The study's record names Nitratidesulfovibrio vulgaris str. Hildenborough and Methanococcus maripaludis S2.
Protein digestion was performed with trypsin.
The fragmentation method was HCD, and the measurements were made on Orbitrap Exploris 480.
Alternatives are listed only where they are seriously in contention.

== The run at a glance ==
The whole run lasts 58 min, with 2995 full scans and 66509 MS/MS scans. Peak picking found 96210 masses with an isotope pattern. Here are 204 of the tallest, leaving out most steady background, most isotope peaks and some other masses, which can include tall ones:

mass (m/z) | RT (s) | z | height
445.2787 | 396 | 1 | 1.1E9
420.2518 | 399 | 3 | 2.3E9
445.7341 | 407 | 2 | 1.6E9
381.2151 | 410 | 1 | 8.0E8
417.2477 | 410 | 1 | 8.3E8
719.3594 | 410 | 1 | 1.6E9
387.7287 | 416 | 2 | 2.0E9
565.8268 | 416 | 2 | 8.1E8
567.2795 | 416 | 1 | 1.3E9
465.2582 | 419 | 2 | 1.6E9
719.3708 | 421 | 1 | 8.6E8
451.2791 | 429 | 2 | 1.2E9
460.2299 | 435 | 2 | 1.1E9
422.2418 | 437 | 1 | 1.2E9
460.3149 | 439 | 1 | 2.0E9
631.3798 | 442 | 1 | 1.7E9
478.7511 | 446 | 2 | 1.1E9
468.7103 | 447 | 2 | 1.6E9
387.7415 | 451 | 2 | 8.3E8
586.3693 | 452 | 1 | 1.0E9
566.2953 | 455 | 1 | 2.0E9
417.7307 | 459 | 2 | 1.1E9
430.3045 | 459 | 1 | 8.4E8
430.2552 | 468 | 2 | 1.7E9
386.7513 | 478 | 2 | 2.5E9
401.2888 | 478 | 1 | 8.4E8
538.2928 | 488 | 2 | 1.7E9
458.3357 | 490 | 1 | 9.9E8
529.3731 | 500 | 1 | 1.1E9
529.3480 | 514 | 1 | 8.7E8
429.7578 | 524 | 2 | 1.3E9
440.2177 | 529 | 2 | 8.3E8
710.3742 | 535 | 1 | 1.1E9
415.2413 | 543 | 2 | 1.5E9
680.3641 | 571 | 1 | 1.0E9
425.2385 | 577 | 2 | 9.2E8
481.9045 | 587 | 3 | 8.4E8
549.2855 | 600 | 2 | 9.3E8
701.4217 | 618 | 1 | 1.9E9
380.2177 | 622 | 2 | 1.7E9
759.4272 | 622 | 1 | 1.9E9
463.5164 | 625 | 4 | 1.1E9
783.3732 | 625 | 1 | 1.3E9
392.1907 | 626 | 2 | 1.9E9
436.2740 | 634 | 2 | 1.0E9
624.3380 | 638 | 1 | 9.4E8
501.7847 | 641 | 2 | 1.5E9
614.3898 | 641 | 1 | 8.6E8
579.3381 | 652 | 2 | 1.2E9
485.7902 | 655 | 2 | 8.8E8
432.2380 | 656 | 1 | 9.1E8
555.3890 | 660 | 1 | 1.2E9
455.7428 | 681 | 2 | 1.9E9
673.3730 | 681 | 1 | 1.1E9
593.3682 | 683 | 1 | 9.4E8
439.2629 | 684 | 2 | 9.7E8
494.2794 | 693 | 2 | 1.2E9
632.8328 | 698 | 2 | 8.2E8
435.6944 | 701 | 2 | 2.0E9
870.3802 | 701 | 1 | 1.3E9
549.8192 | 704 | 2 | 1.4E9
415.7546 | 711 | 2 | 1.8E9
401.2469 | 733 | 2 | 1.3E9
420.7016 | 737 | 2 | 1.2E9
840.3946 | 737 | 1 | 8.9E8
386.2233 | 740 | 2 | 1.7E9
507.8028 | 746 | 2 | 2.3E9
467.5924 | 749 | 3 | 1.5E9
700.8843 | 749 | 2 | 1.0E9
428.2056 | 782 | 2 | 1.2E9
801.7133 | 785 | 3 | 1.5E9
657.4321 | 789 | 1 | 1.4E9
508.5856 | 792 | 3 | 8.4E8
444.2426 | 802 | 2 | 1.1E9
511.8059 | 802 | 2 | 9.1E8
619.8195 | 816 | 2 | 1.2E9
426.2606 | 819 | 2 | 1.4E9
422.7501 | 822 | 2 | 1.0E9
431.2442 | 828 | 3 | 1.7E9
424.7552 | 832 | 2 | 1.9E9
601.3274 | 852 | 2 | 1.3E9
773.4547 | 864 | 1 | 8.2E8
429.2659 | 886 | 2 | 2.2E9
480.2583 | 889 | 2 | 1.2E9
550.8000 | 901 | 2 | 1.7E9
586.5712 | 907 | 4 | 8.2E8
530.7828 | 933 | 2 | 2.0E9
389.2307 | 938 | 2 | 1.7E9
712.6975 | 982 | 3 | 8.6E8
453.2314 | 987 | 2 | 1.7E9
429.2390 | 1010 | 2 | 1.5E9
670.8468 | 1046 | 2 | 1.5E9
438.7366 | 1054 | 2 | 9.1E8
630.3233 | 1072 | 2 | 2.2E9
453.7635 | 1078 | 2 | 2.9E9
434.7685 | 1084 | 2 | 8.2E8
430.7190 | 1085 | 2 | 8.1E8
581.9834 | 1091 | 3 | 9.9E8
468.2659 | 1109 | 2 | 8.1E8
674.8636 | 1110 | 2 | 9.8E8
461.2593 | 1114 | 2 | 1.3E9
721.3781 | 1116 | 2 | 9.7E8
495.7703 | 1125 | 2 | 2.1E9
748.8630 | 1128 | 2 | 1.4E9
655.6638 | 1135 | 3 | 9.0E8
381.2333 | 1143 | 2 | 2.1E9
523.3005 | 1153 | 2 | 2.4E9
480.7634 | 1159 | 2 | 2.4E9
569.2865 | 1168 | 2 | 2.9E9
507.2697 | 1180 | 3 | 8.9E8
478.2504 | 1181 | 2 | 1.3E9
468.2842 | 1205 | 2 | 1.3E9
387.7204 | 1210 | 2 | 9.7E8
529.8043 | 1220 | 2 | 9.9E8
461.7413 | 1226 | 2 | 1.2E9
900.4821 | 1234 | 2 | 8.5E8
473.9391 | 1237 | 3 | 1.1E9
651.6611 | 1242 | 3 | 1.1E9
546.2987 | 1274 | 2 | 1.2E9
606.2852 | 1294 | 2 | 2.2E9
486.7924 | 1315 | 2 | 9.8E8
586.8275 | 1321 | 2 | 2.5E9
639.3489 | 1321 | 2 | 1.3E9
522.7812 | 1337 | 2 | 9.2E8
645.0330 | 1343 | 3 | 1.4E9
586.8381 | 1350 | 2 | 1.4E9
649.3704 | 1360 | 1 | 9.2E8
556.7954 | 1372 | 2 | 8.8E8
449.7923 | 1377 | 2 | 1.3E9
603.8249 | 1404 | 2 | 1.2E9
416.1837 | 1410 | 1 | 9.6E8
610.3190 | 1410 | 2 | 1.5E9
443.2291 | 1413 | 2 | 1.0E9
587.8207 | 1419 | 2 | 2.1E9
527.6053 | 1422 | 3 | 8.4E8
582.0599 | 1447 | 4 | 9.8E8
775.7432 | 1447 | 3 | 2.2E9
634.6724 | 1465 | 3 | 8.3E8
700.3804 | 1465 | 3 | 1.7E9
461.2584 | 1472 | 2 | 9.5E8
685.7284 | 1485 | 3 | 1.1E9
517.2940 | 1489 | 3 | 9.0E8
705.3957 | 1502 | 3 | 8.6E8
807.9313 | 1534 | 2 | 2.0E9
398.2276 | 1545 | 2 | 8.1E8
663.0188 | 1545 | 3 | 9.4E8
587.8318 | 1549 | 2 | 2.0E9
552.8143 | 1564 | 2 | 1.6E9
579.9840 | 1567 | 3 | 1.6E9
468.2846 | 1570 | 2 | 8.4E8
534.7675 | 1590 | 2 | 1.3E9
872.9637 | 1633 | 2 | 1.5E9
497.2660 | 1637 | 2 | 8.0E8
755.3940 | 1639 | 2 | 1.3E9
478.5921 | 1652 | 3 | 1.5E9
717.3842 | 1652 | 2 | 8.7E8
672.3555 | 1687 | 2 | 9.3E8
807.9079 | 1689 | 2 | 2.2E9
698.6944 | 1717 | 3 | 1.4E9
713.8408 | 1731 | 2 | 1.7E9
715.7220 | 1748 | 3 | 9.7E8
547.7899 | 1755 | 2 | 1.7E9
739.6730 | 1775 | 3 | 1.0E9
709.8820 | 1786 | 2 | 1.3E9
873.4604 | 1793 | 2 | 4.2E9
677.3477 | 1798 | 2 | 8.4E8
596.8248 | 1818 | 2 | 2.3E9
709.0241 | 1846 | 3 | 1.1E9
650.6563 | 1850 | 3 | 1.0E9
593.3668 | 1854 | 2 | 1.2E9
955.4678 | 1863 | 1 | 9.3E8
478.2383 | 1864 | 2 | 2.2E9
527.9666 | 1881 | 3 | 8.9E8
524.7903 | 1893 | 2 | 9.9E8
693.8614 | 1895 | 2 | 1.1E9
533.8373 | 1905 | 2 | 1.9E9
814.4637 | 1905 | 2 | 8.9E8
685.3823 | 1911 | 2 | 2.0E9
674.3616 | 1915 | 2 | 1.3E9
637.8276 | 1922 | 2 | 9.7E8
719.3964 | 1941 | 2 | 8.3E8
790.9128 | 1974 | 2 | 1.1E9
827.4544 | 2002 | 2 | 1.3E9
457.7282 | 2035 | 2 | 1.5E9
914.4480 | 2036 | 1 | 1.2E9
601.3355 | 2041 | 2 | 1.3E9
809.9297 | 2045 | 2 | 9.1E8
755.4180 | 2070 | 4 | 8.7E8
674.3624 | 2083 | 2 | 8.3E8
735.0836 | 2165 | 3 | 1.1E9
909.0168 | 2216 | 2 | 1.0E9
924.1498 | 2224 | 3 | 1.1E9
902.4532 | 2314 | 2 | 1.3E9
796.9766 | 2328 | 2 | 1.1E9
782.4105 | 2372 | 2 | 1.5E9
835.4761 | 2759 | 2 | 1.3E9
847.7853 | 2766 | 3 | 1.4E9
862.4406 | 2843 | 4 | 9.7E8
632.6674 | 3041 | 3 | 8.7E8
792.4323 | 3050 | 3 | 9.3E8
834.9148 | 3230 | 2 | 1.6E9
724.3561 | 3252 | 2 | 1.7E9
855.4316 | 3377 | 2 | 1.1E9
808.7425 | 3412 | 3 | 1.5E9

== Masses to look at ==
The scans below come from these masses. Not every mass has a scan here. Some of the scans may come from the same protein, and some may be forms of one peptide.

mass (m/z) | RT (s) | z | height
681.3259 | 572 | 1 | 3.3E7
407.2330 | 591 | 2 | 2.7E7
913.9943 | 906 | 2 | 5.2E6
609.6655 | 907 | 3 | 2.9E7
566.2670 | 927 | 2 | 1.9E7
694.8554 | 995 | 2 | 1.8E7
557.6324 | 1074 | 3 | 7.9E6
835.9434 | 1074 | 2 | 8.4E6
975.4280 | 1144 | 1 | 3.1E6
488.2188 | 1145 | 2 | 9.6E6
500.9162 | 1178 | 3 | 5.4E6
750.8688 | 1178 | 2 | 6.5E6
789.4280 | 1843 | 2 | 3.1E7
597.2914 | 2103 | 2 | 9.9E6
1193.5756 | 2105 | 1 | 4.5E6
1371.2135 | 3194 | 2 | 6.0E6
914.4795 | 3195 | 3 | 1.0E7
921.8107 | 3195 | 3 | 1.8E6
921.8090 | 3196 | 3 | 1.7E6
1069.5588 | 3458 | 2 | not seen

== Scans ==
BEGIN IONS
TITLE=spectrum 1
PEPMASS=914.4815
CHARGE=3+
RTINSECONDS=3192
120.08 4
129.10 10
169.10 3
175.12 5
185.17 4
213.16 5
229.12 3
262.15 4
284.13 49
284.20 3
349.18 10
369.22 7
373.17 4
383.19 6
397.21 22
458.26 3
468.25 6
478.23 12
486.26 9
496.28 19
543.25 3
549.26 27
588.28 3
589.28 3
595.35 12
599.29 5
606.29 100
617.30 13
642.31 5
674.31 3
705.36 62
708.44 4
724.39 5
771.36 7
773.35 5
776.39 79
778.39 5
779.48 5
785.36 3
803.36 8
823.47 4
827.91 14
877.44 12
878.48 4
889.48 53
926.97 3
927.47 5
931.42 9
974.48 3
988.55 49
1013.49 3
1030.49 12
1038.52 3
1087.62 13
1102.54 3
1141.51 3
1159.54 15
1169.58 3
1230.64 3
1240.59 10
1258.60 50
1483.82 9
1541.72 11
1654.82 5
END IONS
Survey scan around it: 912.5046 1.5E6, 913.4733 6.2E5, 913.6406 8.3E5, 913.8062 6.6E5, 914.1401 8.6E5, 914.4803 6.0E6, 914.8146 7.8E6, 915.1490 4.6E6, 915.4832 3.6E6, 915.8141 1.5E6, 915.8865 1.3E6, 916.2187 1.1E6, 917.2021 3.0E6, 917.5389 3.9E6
Peaks accounted for: {"a2": 129.10, "PA internal": 169.10, "y1": 175.12, "LV-CO internal": 185.17, "LV internal": 213.16, "VE internal": 229.12, "y2": 262.15, "PAD internal": 284.13, "y3": 349.18, "b4": 373.17, "VPAD internal": 383.19, "EVPA internal": 397.21, "a5": 458.26, "b5-H2O": 468.25, "y4": 478.23, "b5": 486.26, "PADLV internal": 496.28, "y5": 549.26, "y6-H2O": 588.28, "PADLVV internal": 595.35, "b6-H2O": 599.29, "y6": 606.29, "b6": 617.30, "y7": 705.36, "y8": 776.39, "b8": 803.36, "y9": 889.48, "b9": 931.42, "y10": 988.55, "b10": 1030.49, "y11": 1087.62, "b11-H2O": 1141.51, "b11": 1159.54, "b12-H2O": 1240.59, "b12": 1258.60, "y15": 1483.82, "b15": 1541.72}
Putative IDs:
1. GVDTLMGEQVEVPADLVVLAVGAESSR (confidence 0.99)

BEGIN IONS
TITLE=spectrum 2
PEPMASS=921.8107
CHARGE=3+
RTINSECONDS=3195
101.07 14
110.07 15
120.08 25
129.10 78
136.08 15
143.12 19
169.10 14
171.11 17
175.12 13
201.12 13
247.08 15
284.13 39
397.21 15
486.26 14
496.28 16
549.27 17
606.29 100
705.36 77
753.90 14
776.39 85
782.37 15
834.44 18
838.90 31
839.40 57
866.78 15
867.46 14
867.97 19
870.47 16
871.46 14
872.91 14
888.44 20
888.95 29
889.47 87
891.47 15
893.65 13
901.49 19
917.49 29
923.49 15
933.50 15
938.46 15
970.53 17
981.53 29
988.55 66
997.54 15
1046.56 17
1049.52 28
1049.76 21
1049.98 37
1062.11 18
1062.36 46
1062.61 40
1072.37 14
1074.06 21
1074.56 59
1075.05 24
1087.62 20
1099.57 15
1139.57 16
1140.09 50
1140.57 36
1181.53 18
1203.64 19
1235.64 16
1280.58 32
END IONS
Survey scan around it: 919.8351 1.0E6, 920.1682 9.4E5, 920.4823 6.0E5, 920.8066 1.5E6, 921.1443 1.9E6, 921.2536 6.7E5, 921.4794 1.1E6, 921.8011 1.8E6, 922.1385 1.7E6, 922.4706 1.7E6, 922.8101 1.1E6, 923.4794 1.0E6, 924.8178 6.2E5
Against scan 1, this peptide measures about 21.99 Da heavier. The peaks in common include that scan's y1, y5, y6, y7, y8, y9, y10 and y11. Shifted by that mass: scan 1's b11 to 1181.53, b12 to 1280.58.
Peaks accounted for: {"imm. Q": 101.07, "a2": 129.10, "y1": 175.12, "PAD internal": 284.13, "PADL internal": 397.21, "b5": 486.26, "PADLV internal": 496.28, "y5": 549.27, "y6": 606.29, "y7": 705.36, "y8": 776.39, "y17++": 867.46, "y9-H2O": 871.46, "y9": 889.47, "y10-H2O": 970.53, "y10": 988.55, "y21++": 1074.06, "y11": 1087.62, "y22++": 1139.57, "b11": 1181.53, "b12": 1280.58}
Putative IDs:
1. GVDTLMGEQVEVPADLVVLAVGAESSR and a sodium ion in place of a proton (+21.982 Da), position not fixed by the fragments (confidence 0.90)

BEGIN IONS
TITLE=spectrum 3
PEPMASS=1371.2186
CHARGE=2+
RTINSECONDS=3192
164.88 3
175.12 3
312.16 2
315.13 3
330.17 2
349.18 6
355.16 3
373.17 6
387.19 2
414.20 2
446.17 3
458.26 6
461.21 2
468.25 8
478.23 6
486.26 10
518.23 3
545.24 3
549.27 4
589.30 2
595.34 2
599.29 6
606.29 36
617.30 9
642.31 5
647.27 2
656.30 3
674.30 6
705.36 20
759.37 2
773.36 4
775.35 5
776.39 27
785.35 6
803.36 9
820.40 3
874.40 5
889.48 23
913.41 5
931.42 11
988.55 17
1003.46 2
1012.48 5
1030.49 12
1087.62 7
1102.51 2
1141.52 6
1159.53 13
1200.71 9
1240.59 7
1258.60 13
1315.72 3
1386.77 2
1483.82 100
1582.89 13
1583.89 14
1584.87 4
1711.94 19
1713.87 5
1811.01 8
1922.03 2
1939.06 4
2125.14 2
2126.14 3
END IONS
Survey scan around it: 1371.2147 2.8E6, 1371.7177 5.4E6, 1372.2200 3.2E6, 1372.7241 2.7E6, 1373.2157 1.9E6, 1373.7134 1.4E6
Same neutral mass as scan 1, at another charge and at about the same time. Shared peaks include scan 1's y5, y6, y7, y8, y9, y10, y11 and y15.
Peaks accounted for: {"y1": 175.12, "DTL-H2O internal": 312.16, "GEQ internal": 315.13, "DTL internal": 330.17, "y3": 349.18, "b4-H2O": 355.16, "b4": 373.17, "GEQV internal": 414.20, "MGEQ internal": 446.17, "a5": 458.26, "y4-NH3": 461.21, "b5-H2O": 468.25, "y4": 478.23, "b5": 486.26, "y5": 549.27, "b6-H2O": 599.29, "y6": 606.29, "b6": 617.30, "b7-H2O": 656.30, "y7": 705.36, "y8-NH3": 759.37, "y8": 776.39, "b8-H2O": 785.35, "b8": 803.36, "y9": 889.48, "b9-H2O": 913.41, "b9": 931.42, "y10": 988.55, "b10-H2O": 1012.48, "b10": 1030.49, "y11": 1087.62, "b11-H2O": 1141.52, "b11": 1159.53, "y12": 1200.71, "b12-H2O": 1240.59, "b12": 1258.60, "y13": 1315.72, "y14": 1386.77, "y15": 1483.82, "y16": 1582.89, "y16 13C": 1583.89, "y17": 1711.94, "y18": 1811.01, "y19-NH3": 1922.03, "y19": 1939.06, "y21": 2125.14, "y21 13C": 2126.14}
Putative IDs:
1. GVDTLMGEQVEVPADLVVLAVGAESSR (confidence 0.99)

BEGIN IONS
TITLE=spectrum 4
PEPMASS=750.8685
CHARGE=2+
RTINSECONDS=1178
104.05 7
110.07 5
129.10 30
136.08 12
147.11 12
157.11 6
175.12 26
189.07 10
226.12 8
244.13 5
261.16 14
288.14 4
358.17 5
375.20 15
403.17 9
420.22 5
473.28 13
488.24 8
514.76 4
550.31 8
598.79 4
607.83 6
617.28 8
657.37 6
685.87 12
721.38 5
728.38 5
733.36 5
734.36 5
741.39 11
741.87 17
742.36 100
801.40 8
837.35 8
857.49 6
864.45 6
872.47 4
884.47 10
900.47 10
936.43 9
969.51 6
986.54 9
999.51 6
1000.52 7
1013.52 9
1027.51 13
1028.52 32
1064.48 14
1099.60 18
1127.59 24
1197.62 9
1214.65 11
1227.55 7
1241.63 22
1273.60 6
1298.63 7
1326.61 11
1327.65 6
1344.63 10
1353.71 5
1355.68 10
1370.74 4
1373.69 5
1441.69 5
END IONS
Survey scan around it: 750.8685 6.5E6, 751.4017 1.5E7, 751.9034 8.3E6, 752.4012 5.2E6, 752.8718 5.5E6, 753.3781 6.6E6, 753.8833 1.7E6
Peaks accounted for: {"imm. M": 104.05, "imm. Y": 136.08, "y1-H2O": 157.11, "y1": 175.12, "y3-NH3": 420.22, "b4": 488.24, "b5": 617.28, "precursor-H2O++": 741.87, "precursor-NH3++": 742.36, "b7": 837.35, "y7": 884.47, "b8": 936.43, "y8": 1013.52, "b9": 1064.48, "b10": 1227.55, "y10": 1273.60, "a11": 1298.63, "b11": 1326.61, "y11": 1344.63}
Putative IDs:
1. RAMEEYGVQYVR (confidence 0.99)
Probably co-isolated: MGVDIERVQVNNK, charge 2, m/z 751.40; its peaks: y1 147.11, b2 189.07, y2 261.16, b3 288.14, y3 375.20, b4 403.17, b7 801.40, b8 900.47, y8 986.54, b10 1127.59, y10 1214.65, b11 1241.63, b12 1355.68, y12 1370.74

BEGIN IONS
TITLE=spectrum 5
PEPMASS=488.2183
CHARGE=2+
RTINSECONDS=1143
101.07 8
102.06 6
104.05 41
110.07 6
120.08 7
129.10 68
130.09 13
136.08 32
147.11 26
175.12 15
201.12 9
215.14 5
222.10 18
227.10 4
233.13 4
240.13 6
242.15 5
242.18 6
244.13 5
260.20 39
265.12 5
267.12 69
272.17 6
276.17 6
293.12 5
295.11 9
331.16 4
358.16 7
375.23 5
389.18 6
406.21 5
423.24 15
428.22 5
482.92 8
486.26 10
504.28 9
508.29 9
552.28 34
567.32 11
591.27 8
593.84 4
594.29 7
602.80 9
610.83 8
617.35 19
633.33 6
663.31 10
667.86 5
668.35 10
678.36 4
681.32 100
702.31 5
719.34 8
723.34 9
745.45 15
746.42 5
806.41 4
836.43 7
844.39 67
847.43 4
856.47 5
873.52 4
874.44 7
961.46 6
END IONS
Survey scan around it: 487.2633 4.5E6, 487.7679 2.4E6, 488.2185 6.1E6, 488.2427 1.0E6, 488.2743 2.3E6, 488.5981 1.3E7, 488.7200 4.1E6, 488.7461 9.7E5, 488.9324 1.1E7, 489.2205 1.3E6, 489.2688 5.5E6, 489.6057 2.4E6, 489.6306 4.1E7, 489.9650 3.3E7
Peaks accounted for: {"imm. E": 102.06, "imm. M": 104.05, "imm. F": 120.08, "imm. Y": 136.08, "y1": 175.12, "YE-CO internal": 265.12, "a2": 267.12, "y2": 276.17, "YE internal": 293.12, "b2": 295.11, "y3-NH3": 406.21, "y3": 423.24, "y4": 552.28, "y5-H2O": 663.31, "y5": 681.32, "y6": 844.39}
Putative IDs:
1. MYEEFTR (confidence 0.99)
Probably co-isolated: KDSPYQKLEDLK, charge 3, m/z 488.60; its peaks: y1 147.11, y2 260.20, b3 331.16, y3 375.23, y5 617.35, b6 719.34, y6 745.45, b7 847.43

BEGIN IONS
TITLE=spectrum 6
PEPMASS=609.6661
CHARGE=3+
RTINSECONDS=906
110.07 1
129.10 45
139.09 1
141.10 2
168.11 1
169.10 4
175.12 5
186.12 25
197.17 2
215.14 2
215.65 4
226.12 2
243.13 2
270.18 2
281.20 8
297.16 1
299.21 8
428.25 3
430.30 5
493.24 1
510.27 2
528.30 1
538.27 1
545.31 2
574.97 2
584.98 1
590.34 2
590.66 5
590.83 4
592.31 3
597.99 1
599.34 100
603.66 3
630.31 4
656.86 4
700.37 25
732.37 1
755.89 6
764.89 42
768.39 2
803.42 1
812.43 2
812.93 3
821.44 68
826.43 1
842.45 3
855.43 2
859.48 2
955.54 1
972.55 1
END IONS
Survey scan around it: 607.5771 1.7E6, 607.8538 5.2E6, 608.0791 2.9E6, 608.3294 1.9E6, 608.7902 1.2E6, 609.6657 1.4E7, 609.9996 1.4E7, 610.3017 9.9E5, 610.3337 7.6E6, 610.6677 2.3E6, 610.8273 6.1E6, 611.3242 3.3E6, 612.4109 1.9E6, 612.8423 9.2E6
Peaks accounted for: {"b3-H2O++": 141.10, "b2-H2O": 168.11, "b2-NH3": 169.10, "y1": 175.12, "b2": 186.12, "LE-CO internal": 215.14, "y3++": 215.65, "PQ internal": 226.12, "LE internal": 243.13, "b3-H2O": 281.20, "b3": 299.21, "b4": 428.25, "y4-NH3": 528.30, "y4": 545.31, "y10-H2O++": 590.34, "y15+++": 590.66, "y10-NH3++": 590.83, "y10++": 599.34, "precursor-H2O+++": 603.66, "b6": 630.31, "y11++": 656.86, "y12++": 700.37, "y13-H2O++": 755.89, "y13++": 764.89, "y14-H2O++": 812.43, "y14-H2O++ 13C": 812.93, "y14++": 821.44, "y7-NH3": 842.45, "b8": 855.43, "y7": 859.48, "y8-NH3": 955.54}
Putative IDs:
1. GKLESDPQISQVDVRR (confidence 0.99)

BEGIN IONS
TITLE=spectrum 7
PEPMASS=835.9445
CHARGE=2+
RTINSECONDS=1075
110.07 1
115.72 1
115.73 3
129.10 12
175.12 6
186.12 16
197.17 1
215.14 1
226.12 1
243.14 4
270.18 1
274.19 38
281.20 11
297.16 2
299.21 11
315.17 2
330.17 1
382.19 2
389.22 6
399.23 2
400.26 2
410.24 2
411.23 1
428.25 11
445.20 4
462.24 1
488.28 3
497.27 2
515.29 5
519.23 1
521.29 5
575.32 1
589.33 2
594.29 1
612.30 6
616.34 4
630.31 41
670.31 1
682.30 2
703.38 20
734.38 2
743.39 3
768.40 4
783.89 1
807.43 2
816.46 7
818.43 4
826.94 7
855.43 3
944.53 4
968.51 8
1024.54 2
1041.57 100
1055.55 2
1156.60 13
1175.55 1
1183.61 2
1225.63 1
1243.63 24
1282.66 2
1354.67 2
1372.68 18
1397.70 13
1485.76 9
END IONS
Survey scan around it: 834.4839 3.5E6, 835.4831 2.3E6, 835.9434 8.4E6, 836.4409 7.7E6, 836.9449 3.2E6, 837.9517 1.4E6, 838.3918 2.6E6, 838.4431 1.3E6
Against scan 6, this peptide measures about 156.10 Da lighter. Recurring here: that scan's b2, b3, b4, b6, b8 and y1. Moved by the same mass, divided by the ion's charge: scan 6's y4 to 389.22 (y3 here), y7 to 703.38 (y6 here), y10++ to 521.29 (y9++ here), y14++ to 743.39 (y13++ here).
Peaks accounted for: {"y1": 175.12, "b2": 186.12, "LE-CO internal": 215.14, "PQ internal": 226.12, "LE internal": 243.14, "y2": 274.19, "b3-H2O": 281.20, "SQV-H2O internal": 297.16, "b3": 299.21, "SQV internal": 315.17, "LES internal": 330.17, "y3": 389.22, "a4": 400.26, "b4-H2O": 410.24, "b4-NH3": 411.23, "b4": 428.25, "LESD internal": 445.20, "y4": 488.28, "b5-H2O": 497.27, "b5": 515.29, "y9++": 521.29, "b6-H2O": 612.30, "y5": 616.34, "b6": 630.31, "y6": 703.38, "y13-H2O++": 734.38, "y13++": 743.39, "y14++": 807.43, "y7": 816.46, "precursor-H2O++": 826.94, "b8": 855.43, "y8": 944.53, "b9": 968.51, "y9-NH3": 1024.54, "y9": 1041.57, "b10": 1055.55, "y10": 1156.60, "b11": 1183.61, "y11-H2O": 1225.63, "y11": 1243.63, "b12": 1282.66, "y12-H2O": 1354.67, "y12": 1372.68, "b13": 1397.70, "y13": 1485.76}
Putative IDs:
1. GKLESDPQISQVDVR (confidence 0.99)

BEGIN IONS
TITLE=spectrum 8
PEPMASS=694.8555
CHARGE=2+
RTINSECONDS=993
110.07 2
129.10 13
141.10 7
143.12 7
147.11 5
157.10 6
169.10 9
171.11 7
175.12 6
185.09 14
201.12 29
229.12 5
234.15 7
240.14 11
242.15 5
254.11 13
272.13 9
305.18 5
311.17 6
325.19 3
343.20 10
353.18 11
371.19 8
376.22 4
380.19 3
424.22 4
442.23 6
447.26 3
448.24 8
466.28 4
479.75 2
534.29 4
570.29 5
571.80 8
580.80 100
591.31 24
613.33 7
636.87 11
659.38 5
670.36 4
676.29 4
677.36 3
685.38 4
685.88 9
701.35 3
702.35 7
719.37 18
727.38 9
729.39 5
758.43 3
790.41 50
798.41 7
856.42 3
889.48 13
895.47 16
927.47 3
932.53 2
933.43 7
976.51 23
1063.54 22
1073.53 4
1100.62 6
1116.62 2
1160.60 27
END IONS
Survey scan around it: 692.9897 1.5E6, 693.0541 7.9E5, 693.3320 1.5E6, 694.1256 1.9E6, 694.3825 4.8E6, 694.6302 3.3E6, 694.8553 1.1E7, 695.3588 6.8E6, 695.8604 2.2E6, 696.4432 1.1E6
Peaks accounted for: {"y1-H2O": 129.10, "VA-CO internal": 143.12, "y1": 147.11, "PS-CO internal": 157.10, "VA internal": 171.11, "PS internal": 185.09, "a2": 201.12, "b2": 229.12, "y2": 234.15, "PSS-H2O internal": 254.11, "PSS internal": 272.13, "y3": 305.18, "PSSV internal": 371.19, "y4": 376.22, "PSSVA internal": 442.23, "y5": 447.26, "y11-H2O++": 479.75, "y6": 534.29, "PSSVAQ internal": 570.29, "y13-H2O++": 571.80, "y13++": 580.80, "y7": 591.31, "y8-H2O": 701.35, "y8-NH3": 702.35, "y8": 719.37, "y9": 790.41, "y10": 889.48, "y11": 976.51, "y12": 1063.54, "y13": 1160.60}
Putative IDs:
1. DIPSSVAQGSAAASK (confidence 0.99)

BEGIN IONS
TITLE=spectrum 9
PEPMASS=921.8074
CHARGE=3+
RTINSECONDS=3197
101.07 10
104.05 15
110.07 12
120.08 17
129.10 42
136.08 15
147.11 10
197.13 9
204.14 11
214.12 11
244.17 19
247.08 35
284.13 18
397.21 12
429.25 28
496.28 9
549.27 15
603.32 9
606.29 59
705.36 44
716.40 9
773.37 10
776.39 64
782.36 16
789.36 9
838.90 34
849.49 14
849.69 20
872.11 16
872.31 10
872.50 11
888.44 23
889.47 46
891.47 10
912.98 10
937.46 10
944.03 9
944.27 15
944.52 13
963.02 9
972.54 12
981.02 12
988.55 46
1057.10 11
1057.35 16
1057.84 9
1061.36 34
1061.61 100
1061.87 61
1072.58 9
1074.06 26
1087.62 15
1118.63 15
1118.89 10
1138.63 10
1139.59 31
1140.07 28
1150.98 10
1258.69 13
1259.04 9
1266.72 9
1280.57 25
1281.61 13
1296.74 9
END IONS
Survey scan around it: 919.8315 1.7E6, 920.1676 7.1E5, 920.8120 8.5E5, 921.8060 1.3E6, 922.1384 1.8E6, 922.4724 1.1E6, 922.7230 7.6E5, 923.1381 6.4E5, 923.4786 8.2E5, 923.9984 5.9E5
Peaks accounted for: {"imm. Q": 101.07, "imm. M": 104.05, "a2": 129.10, "EVPA internal": 397.21, "y5": 549.27, "y6": 606.29, "y7": 705.36, "y8": 776.39, "y9": 889.47, "y19++": 981.02, "y10": 988.55, "y21++": 1074.06, "y11": 1087.62, "y22++": 1139.59}
Putative IDs:
1. GVDTLMGEQVEVPADLVVLAVGAESSR and a sodium ion in place of a proton (+21.982 Da), position not fixed by the fragments (confidence 0.40)

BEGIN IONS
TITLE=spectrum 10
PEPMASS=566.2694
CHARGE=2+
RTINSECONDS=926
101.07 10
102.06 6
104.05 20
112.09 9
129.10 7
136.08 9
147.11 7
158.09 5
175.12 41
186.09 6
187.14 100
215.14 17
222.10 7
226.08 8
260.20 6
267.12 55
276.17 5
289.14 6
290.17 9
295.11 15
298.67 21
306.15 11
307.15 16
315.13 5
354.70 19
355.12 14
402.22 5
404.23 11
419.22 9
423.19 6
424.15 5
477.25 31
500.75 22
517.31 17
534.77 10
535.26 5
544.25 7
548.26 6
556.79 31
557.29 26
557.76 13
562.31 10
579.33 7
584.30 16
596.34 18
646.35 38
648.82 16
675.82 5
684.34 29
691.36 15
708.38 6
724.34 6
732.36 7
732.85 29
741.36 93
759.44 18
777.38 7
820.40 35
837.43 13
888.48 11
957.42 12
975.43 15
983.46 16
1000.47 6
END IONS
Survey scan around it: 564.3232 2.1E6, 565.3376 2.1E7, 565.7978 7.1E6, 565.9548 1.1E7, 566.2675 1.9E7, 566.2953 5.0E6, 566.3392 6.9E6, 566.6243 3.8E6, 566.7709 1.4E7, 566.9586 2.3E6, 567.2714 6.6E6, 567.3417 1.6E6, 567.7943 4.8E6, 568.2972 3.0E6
Against scan 5, the neutral mass is about 156.10 Da heavier. Recurring here: that scan's b2 and y1. Moved by the same mass: that scan's y3 to 579.33 (y4 here), y4 to 708.38 (y5 here), y5 to 837.43 (y6 here).
Peaks accounted for: {"imm. E": 102.06, "imm. M": 104.05, "imm. R-NH3": 112.09, "imm. Y": 136.08, "y1-NH3": 158.09, "y1": 175.12, "a2": 267.12, "y4++": 290.17, "b2": 295.11, "y5++": 354.70, "y6++": 419.22, "b3": 424.15, "y7++": 500.75, "precursor-NH3++": 557.76, "y4-NH3": 562.31, "y4": 579.33, "y5-NH3": 691.36, "y5": 708.38, "y6-NH3": 820.40, "y6": 837.43, "b7": 957.42, "y7-NH3": 983.46}
Putative IDs:
1. MYEEFTRR (confidence 0.99)
Probably co-isolated: QNEIEIQTR, charge 2, m/z 565.80; its peaks: y2 276.17, y3 404.23, y4 517.31, y5 646.35, y6 759.44, y7 888.48

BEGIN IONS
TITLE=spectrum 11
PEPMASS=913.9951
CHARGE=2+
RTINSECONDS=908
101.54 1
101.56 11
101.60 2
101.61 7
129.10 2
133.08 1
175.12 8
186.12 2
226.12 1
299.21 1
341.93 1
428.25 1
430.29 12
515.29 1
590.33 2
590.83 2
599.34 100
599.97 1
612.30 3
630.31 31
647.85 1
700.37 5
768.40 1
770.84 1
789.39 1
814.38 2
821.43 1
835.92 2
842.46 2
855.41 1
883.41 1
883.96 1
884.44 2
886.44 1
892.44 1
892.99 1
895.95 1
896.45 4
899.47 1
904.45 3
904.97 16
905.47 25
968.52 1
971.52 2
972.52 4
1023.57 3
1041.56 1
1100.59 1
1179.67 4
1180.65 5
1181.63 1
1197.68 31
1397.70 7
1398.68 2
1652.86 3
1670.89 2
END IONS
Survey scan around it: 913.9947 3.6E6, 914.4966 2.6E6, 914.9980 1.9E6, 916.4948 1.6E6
Same neutral mass as scan 6, at another charge and at about the same time. Recurring here: scan 6's b3, b4, b6, b8, y1, y10++, y12++ and y14++.
Peaks accounted for: {"y1": 175.12, "b2": 186.12, "PQ internal": 226.12, "b3": 299.21, "b4": 428.25, "y3": 430.29, "b5": 515.29, "y10-H2O++": 590.33, "y10-NH3++": 590.83, "y10++": 599.34, "b6-H2O": 612.30, "b6": 630.31, "y11-H2O++": 647.85, "y12++": 700.37, "y14++": 821.43, "y7-NH3": 842.46, "b8": 855.41, "precursor-NH3++": 905.47, "y10-H2O": 1179.67, "y10-NH3": 1180.65, "y10": 1197.68, "b13": 1397.70, "b15": 1652.86}
Putative IDs:
1. GKLESDPQISQVDVRR (confidence 0.99)

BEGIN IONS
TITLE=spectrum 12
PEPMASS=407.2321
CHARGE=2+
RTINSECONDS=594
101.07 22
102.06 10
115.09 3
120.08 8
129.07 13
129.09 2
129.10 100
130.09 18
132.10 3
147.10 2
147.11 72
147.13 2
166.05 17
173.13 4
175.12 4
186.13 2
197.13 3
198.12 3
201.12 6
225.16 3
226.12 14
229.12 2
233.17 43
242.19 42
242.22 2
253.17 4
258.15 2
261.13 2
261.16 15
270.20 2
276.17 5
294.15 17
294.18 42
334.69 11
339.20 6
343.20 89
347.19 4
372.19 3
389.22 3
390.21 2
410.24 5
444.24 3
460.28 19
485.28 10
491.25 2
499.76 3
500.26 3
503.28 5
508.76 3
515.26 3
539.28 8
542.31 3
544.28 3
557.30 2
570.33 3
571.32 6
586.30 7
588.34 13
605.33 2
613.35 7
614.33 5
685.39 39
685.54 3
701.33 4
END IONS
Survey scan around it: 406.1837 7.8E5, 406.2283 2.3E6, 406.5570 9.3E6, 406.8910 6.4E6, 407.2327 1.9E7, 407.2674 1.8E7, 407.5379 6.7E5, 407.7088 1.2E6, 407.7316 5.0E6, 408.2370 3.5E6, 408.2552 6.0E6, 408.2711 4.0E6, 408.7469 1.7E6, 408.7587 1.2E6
Peaks accounted for: {"a2": 101.07, "imm. E": 102.06, "b2": 129.07, "y1-H2O": 129.10, "y1-NH3": 130.09, "y1": 147.11, "a3": 198.12, "b3": 226.12, "y2-H2O": 258.15, "y6-NH3++": 334.69, "PQL internal": 339.20, "y6++": 343.20, "y3": 347.19, "APQL internal": 410.24, "y4": 460.28, "PQLAE internal": 539.28, "y5-H2O": 570.33, "y5-NH3": 571.32, "y5": 588.34, "y6": 685.39}
Putative IDs:
1. GAPQLAEK (confidence 0.90)

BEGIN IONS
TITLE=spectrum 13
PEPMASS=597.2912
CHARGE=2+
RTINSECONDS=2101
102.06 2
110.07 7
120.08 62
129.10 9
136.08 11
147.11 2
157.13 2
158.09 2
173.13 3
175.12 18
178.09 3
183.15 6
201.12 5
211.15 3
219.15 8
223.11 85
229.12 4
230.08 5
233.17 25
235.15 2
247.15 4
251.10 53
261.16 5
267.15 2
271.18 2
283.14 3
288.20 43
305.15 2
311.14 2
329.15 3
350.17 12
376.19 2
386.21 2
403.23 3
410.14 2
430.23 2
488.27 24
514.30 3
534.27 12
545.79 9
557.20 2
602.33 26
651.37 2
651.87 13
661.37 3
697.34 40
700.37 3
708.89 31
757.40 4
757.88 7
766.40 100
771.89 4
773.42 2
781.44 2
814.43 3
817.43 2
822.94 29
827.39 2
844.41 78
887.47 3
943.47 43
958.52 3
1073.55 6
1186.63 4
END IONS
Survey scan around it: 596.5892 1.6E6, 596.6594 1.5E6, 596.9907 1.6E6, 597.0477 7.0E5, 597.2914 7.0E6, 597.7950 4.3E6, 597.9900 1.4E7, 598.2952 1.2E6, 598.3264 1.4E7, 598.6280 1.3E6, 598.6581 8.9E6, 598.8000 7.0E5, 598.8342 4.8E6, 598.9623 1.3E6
Peaks accounted for: {"imm. F": 120.08, "imm. Y": 136.08, "y1-NH3": 158.09, "y1": 175.12, "DI-CO internal": 201.12, "VF-CO internal": 219.15, "a2": 223.11, "DI internal": 229.12, "VF internal": 247.15, "b2": 251.10, "y2-NH3": 271.18, "FY-CO internal": 283.14, "y2": 288.20, "FY internal": 311.14, "b3": 350.17, "y3-NH3": 386.21, "y3": 403.23, "YMD internal": 410.14, "y4": 534.27, "y5": 697.34, "y6": 844.41, "y7": 943.47}
Putative IDs:
1. SYVFYMDIR (confidence 0.99)

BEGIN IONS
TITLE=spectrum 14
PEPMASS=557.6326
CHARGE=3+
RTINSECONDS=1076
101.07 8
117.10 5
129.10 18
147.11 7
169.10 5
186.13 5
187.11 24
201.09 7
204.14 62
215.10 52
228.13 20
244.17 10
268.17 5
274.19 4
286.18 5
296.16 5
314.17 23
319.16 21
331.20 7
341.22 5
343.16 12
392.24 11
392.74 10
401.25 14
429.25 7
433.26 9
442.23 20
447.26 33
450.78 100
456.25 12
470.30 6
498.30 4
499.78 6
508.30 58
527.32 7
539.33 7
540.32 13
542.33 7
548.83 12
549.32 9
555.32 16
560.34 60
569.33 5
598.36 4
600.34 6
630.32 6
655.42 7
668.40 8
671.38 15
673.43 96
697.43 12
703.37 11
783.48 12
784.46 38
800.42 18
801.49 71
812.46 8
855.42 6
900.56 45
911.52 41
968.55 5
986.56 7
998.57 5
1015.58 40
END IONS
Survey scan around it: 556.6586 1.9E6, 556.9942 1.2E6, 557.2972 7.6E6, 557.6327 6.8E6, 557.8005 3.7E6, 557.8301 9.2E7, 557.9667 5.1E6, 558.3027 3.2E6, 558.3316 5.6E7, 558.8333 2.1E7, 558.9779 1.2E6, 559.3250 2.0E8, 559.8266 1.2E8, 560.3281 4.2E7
Same neutral mass as scan 7, at another charge and at about the same time. Shared peaks include scan 7's b2, b6, b8, y2 and y6.
Peaks accounted for: {"imm. Q": 101.07, "b2-NH3": 169.10, "b2": 186.13, "y2": 274.19, "b6": 630.32, "y6": 703.37, "b8": 855.42}
Putative IDs:
1. GKLESDPQISQVDVR (confidence 0.90)
Probably co-isolated: VDVQLLKDGK, charge 2, m/z 557.83; its peaks: y1 147.11, y2 204.14, b2 215.10, b3 314.17, y3 319.16, b4 442.23, y4 447.26, b5 555.32, y5 560.34, b6 668.40, y6 673.43, y7 801.49, y8 900.56, b8 911.52, b9 968.55, y9 1015.58

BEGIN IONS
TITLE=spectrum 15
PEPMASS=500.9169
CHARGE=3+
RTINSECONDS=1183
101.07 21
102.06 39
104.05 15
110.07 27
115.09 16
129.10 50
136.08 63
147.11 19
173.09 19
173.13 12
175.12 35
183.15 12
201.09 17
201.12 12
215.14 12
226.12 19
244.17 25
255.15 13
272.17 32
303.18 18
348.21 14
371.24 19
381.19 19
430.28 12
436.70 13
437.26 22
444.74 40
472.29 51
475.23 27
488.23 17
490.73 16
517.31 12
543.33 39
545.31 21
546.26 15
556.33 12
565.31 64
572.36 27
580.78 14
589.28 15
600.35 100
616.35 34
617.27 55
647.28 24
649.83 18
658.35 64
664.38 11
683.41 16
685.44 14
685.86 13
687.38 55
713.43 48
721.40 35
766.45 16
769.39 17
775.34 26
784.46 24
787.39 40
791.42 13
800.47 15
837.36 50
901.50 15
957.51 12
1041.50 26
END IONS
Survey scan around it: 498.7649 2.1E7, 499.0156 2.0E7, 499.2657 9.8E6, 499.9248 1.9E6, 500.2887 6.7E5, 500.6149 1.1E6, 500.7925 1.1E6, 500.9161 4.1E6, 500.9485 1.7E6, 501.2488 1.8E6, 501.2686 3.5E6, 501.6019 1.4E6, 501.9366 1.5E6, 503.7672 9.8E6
Same neutral mass as scan 4, in a different charge state and at about the same time. Recurring here: that scan's b4, b5, b7 and y1.
Peaks accounted for: {"imm. Q": 101.07, "imm. E": 102.06, "imm. M": 104.05, "imm. Y": 136.08, "y1": 175.12, "y3": 437.26, "b4": 488.23, "y4": 565.31, "a5": 589.28, "b5": 617.27, "y5": 664.38, "y6": 721.40, "b7": 837.36}
Putative IDs:
1. RAMEEYGVQYVR (confidence 0.99)
Probably co-isolated: ARATTVLEDATVPR, charge 3, m/z 500.61; its peaks: y2 272.17, y3 371.24, y4 472.29, y5 543.33, b6 600.35, y6 658.35, b7 713.43, b9 957.51

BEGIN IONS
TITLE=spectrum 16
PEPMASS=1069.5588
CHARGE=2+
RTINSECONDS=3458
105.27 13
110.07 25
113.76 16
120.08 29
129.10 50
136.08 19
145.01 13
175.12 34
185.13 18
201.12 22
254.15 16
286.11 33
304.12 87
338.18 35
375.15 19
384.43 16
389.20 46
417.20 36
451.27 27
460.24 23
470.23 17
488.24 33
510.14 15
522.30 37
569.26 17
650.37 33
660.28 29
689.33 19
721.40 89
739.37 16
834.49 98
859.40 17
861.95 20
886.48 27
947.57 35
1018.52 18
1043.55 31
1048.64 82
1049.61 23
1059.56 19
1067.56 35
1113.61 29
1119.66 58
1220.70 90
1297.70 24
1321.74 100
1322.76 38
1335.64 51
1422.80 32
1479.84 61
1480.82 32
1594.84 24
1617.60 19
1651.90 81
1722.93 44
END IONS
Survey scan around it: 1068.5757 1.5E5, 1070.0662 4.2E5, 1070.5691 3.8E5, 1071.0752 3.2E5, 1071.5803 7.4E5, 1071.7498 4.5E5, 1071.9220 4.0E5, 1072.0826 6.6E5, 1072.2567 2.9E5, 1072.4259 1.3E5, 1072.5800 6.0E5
Peaks accounted for: no assignments
Putative IDs: none found

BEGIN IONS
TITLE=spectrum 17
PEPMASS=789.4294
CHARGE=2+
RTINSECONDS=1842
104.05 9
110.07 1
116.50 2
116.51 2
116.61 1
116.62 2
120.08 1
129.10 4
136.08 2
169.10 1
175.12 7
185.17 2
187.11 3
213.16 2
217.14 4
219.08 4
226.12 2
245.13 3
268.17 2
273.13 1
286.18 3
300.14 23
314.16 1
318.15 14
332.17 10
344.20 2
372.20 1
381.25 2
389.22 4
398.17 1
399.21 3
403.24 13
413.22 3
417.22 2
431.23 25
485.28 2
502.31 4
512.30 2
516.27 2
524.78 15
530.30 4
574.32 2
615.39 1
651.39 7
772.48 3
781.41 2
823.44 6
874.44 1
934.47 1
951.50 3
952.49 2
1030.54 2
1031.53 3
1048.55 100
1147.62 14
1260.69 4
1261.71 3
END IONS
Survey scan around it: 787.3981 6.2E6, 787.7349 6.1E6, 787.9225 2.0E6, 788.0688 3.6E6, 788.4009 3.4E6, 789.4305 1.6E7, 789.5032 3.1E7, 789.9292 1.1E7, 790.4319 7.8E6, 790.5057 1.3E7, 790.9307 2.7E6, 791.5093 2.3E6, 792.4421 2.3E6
Peaks accounted for: {"imm. M": 104.05, "imm. Y": 136.08, "b2-H2O": 169.10, "y1": 175.12, "b2": 187.11, "IV internal": 213.16, "MI-CO internal": 217.14, "SM internal": 219.08, "PQ internal": 226.12, "MI internal": 245.13, "b3-H2O": 300.14, "b3": 318.15, "SMI internal": 332.17, "MIV internal": 344.20, "a4": 403.24, "b4-H2O": 413.22, "b4": 431.23, "a5": 502.31, "y9-NH3++": 516.27, "y9++": 524.78, "b5": 530.30, "y5": 651.39, "y7": 823.44, "y8-NH3": 934.47, "y8": 951.50, "y9-H2O": 1030.54, "y9-NH3": 1031.53, "y9": 1048.55, "y10": 1147.62}
Putative IDs:
1. VSMIVPQGDTYLVR (confidence 0.99)

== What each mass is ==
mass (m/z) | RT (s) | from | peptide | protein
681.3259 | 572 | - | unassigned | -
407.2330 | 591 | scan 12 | GAPQLAEK | hdrA
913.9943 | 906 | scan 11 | GKLESDPQISQVDVRR | hdrA
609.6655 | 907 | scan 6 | GKLESDPQISQVDVRR | hdrA
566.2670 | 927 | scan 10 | MYEEFTRR | hdrA
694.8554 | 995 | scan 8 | DIPSSVAQGSAAASK | hdrA
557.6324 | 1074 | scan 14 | GKLESDPQISQVDVR | hdrA
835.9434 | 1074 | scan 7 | GKLESDPQISQVDVR | hdrA
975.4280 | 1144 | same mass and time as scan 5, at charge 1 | MYEEFTR | hdrA
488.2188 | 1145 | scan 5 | MYEEFTR | hdrA
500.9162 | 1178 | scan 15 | RAMEEYGVQYVR | hdrA
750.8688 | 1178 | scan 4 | RAMEEYGVQYVR | hdrA
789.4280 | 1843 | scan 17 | VSMIVPQGDTYLVR | hdrA
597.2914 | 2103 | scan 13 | SYVFYMDIR | hdrA
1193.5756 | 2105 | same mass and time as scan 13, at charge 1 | SYVFYMDIR | hdrA
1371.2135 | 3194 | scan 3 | GVDTLMGEQVEVPADLVVLAVGAESSR | hdrA
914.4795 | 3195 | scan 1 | GVDTLMGEQVEVPADLVVLAVGAESSR | hdrA
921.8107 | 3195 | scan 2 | GVDTLMGEQVEVPADLVVLAVGAESSR + a sodium ion in place of a proton (+21.982 Da) (site open) | hdrA
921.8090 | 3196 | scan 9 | GVDTLMGEQVEVPADLVVLAVGAESSR and a sodium ion in place of a proton (+21.982 Da), position not fixed by the fragments (only a guess) | hdrA, if the peptide is right
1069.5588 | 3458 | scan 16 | unassigned | -

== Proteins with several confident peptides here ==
- Scans 1, 2, 3, 4, 5, 6, 7, 8, 10, 11, 12, 13, 14, 15 and 17: 10 peptides of Heterodisulfide reductase, A subunit (hdrA, Q729E9, Nitratidesulfovibrio vulgaris). These scans cover residues 425-433, 438-456, 459-507, 546-560 and 568-583 of its 652 residues. Scan 9 may belong here too.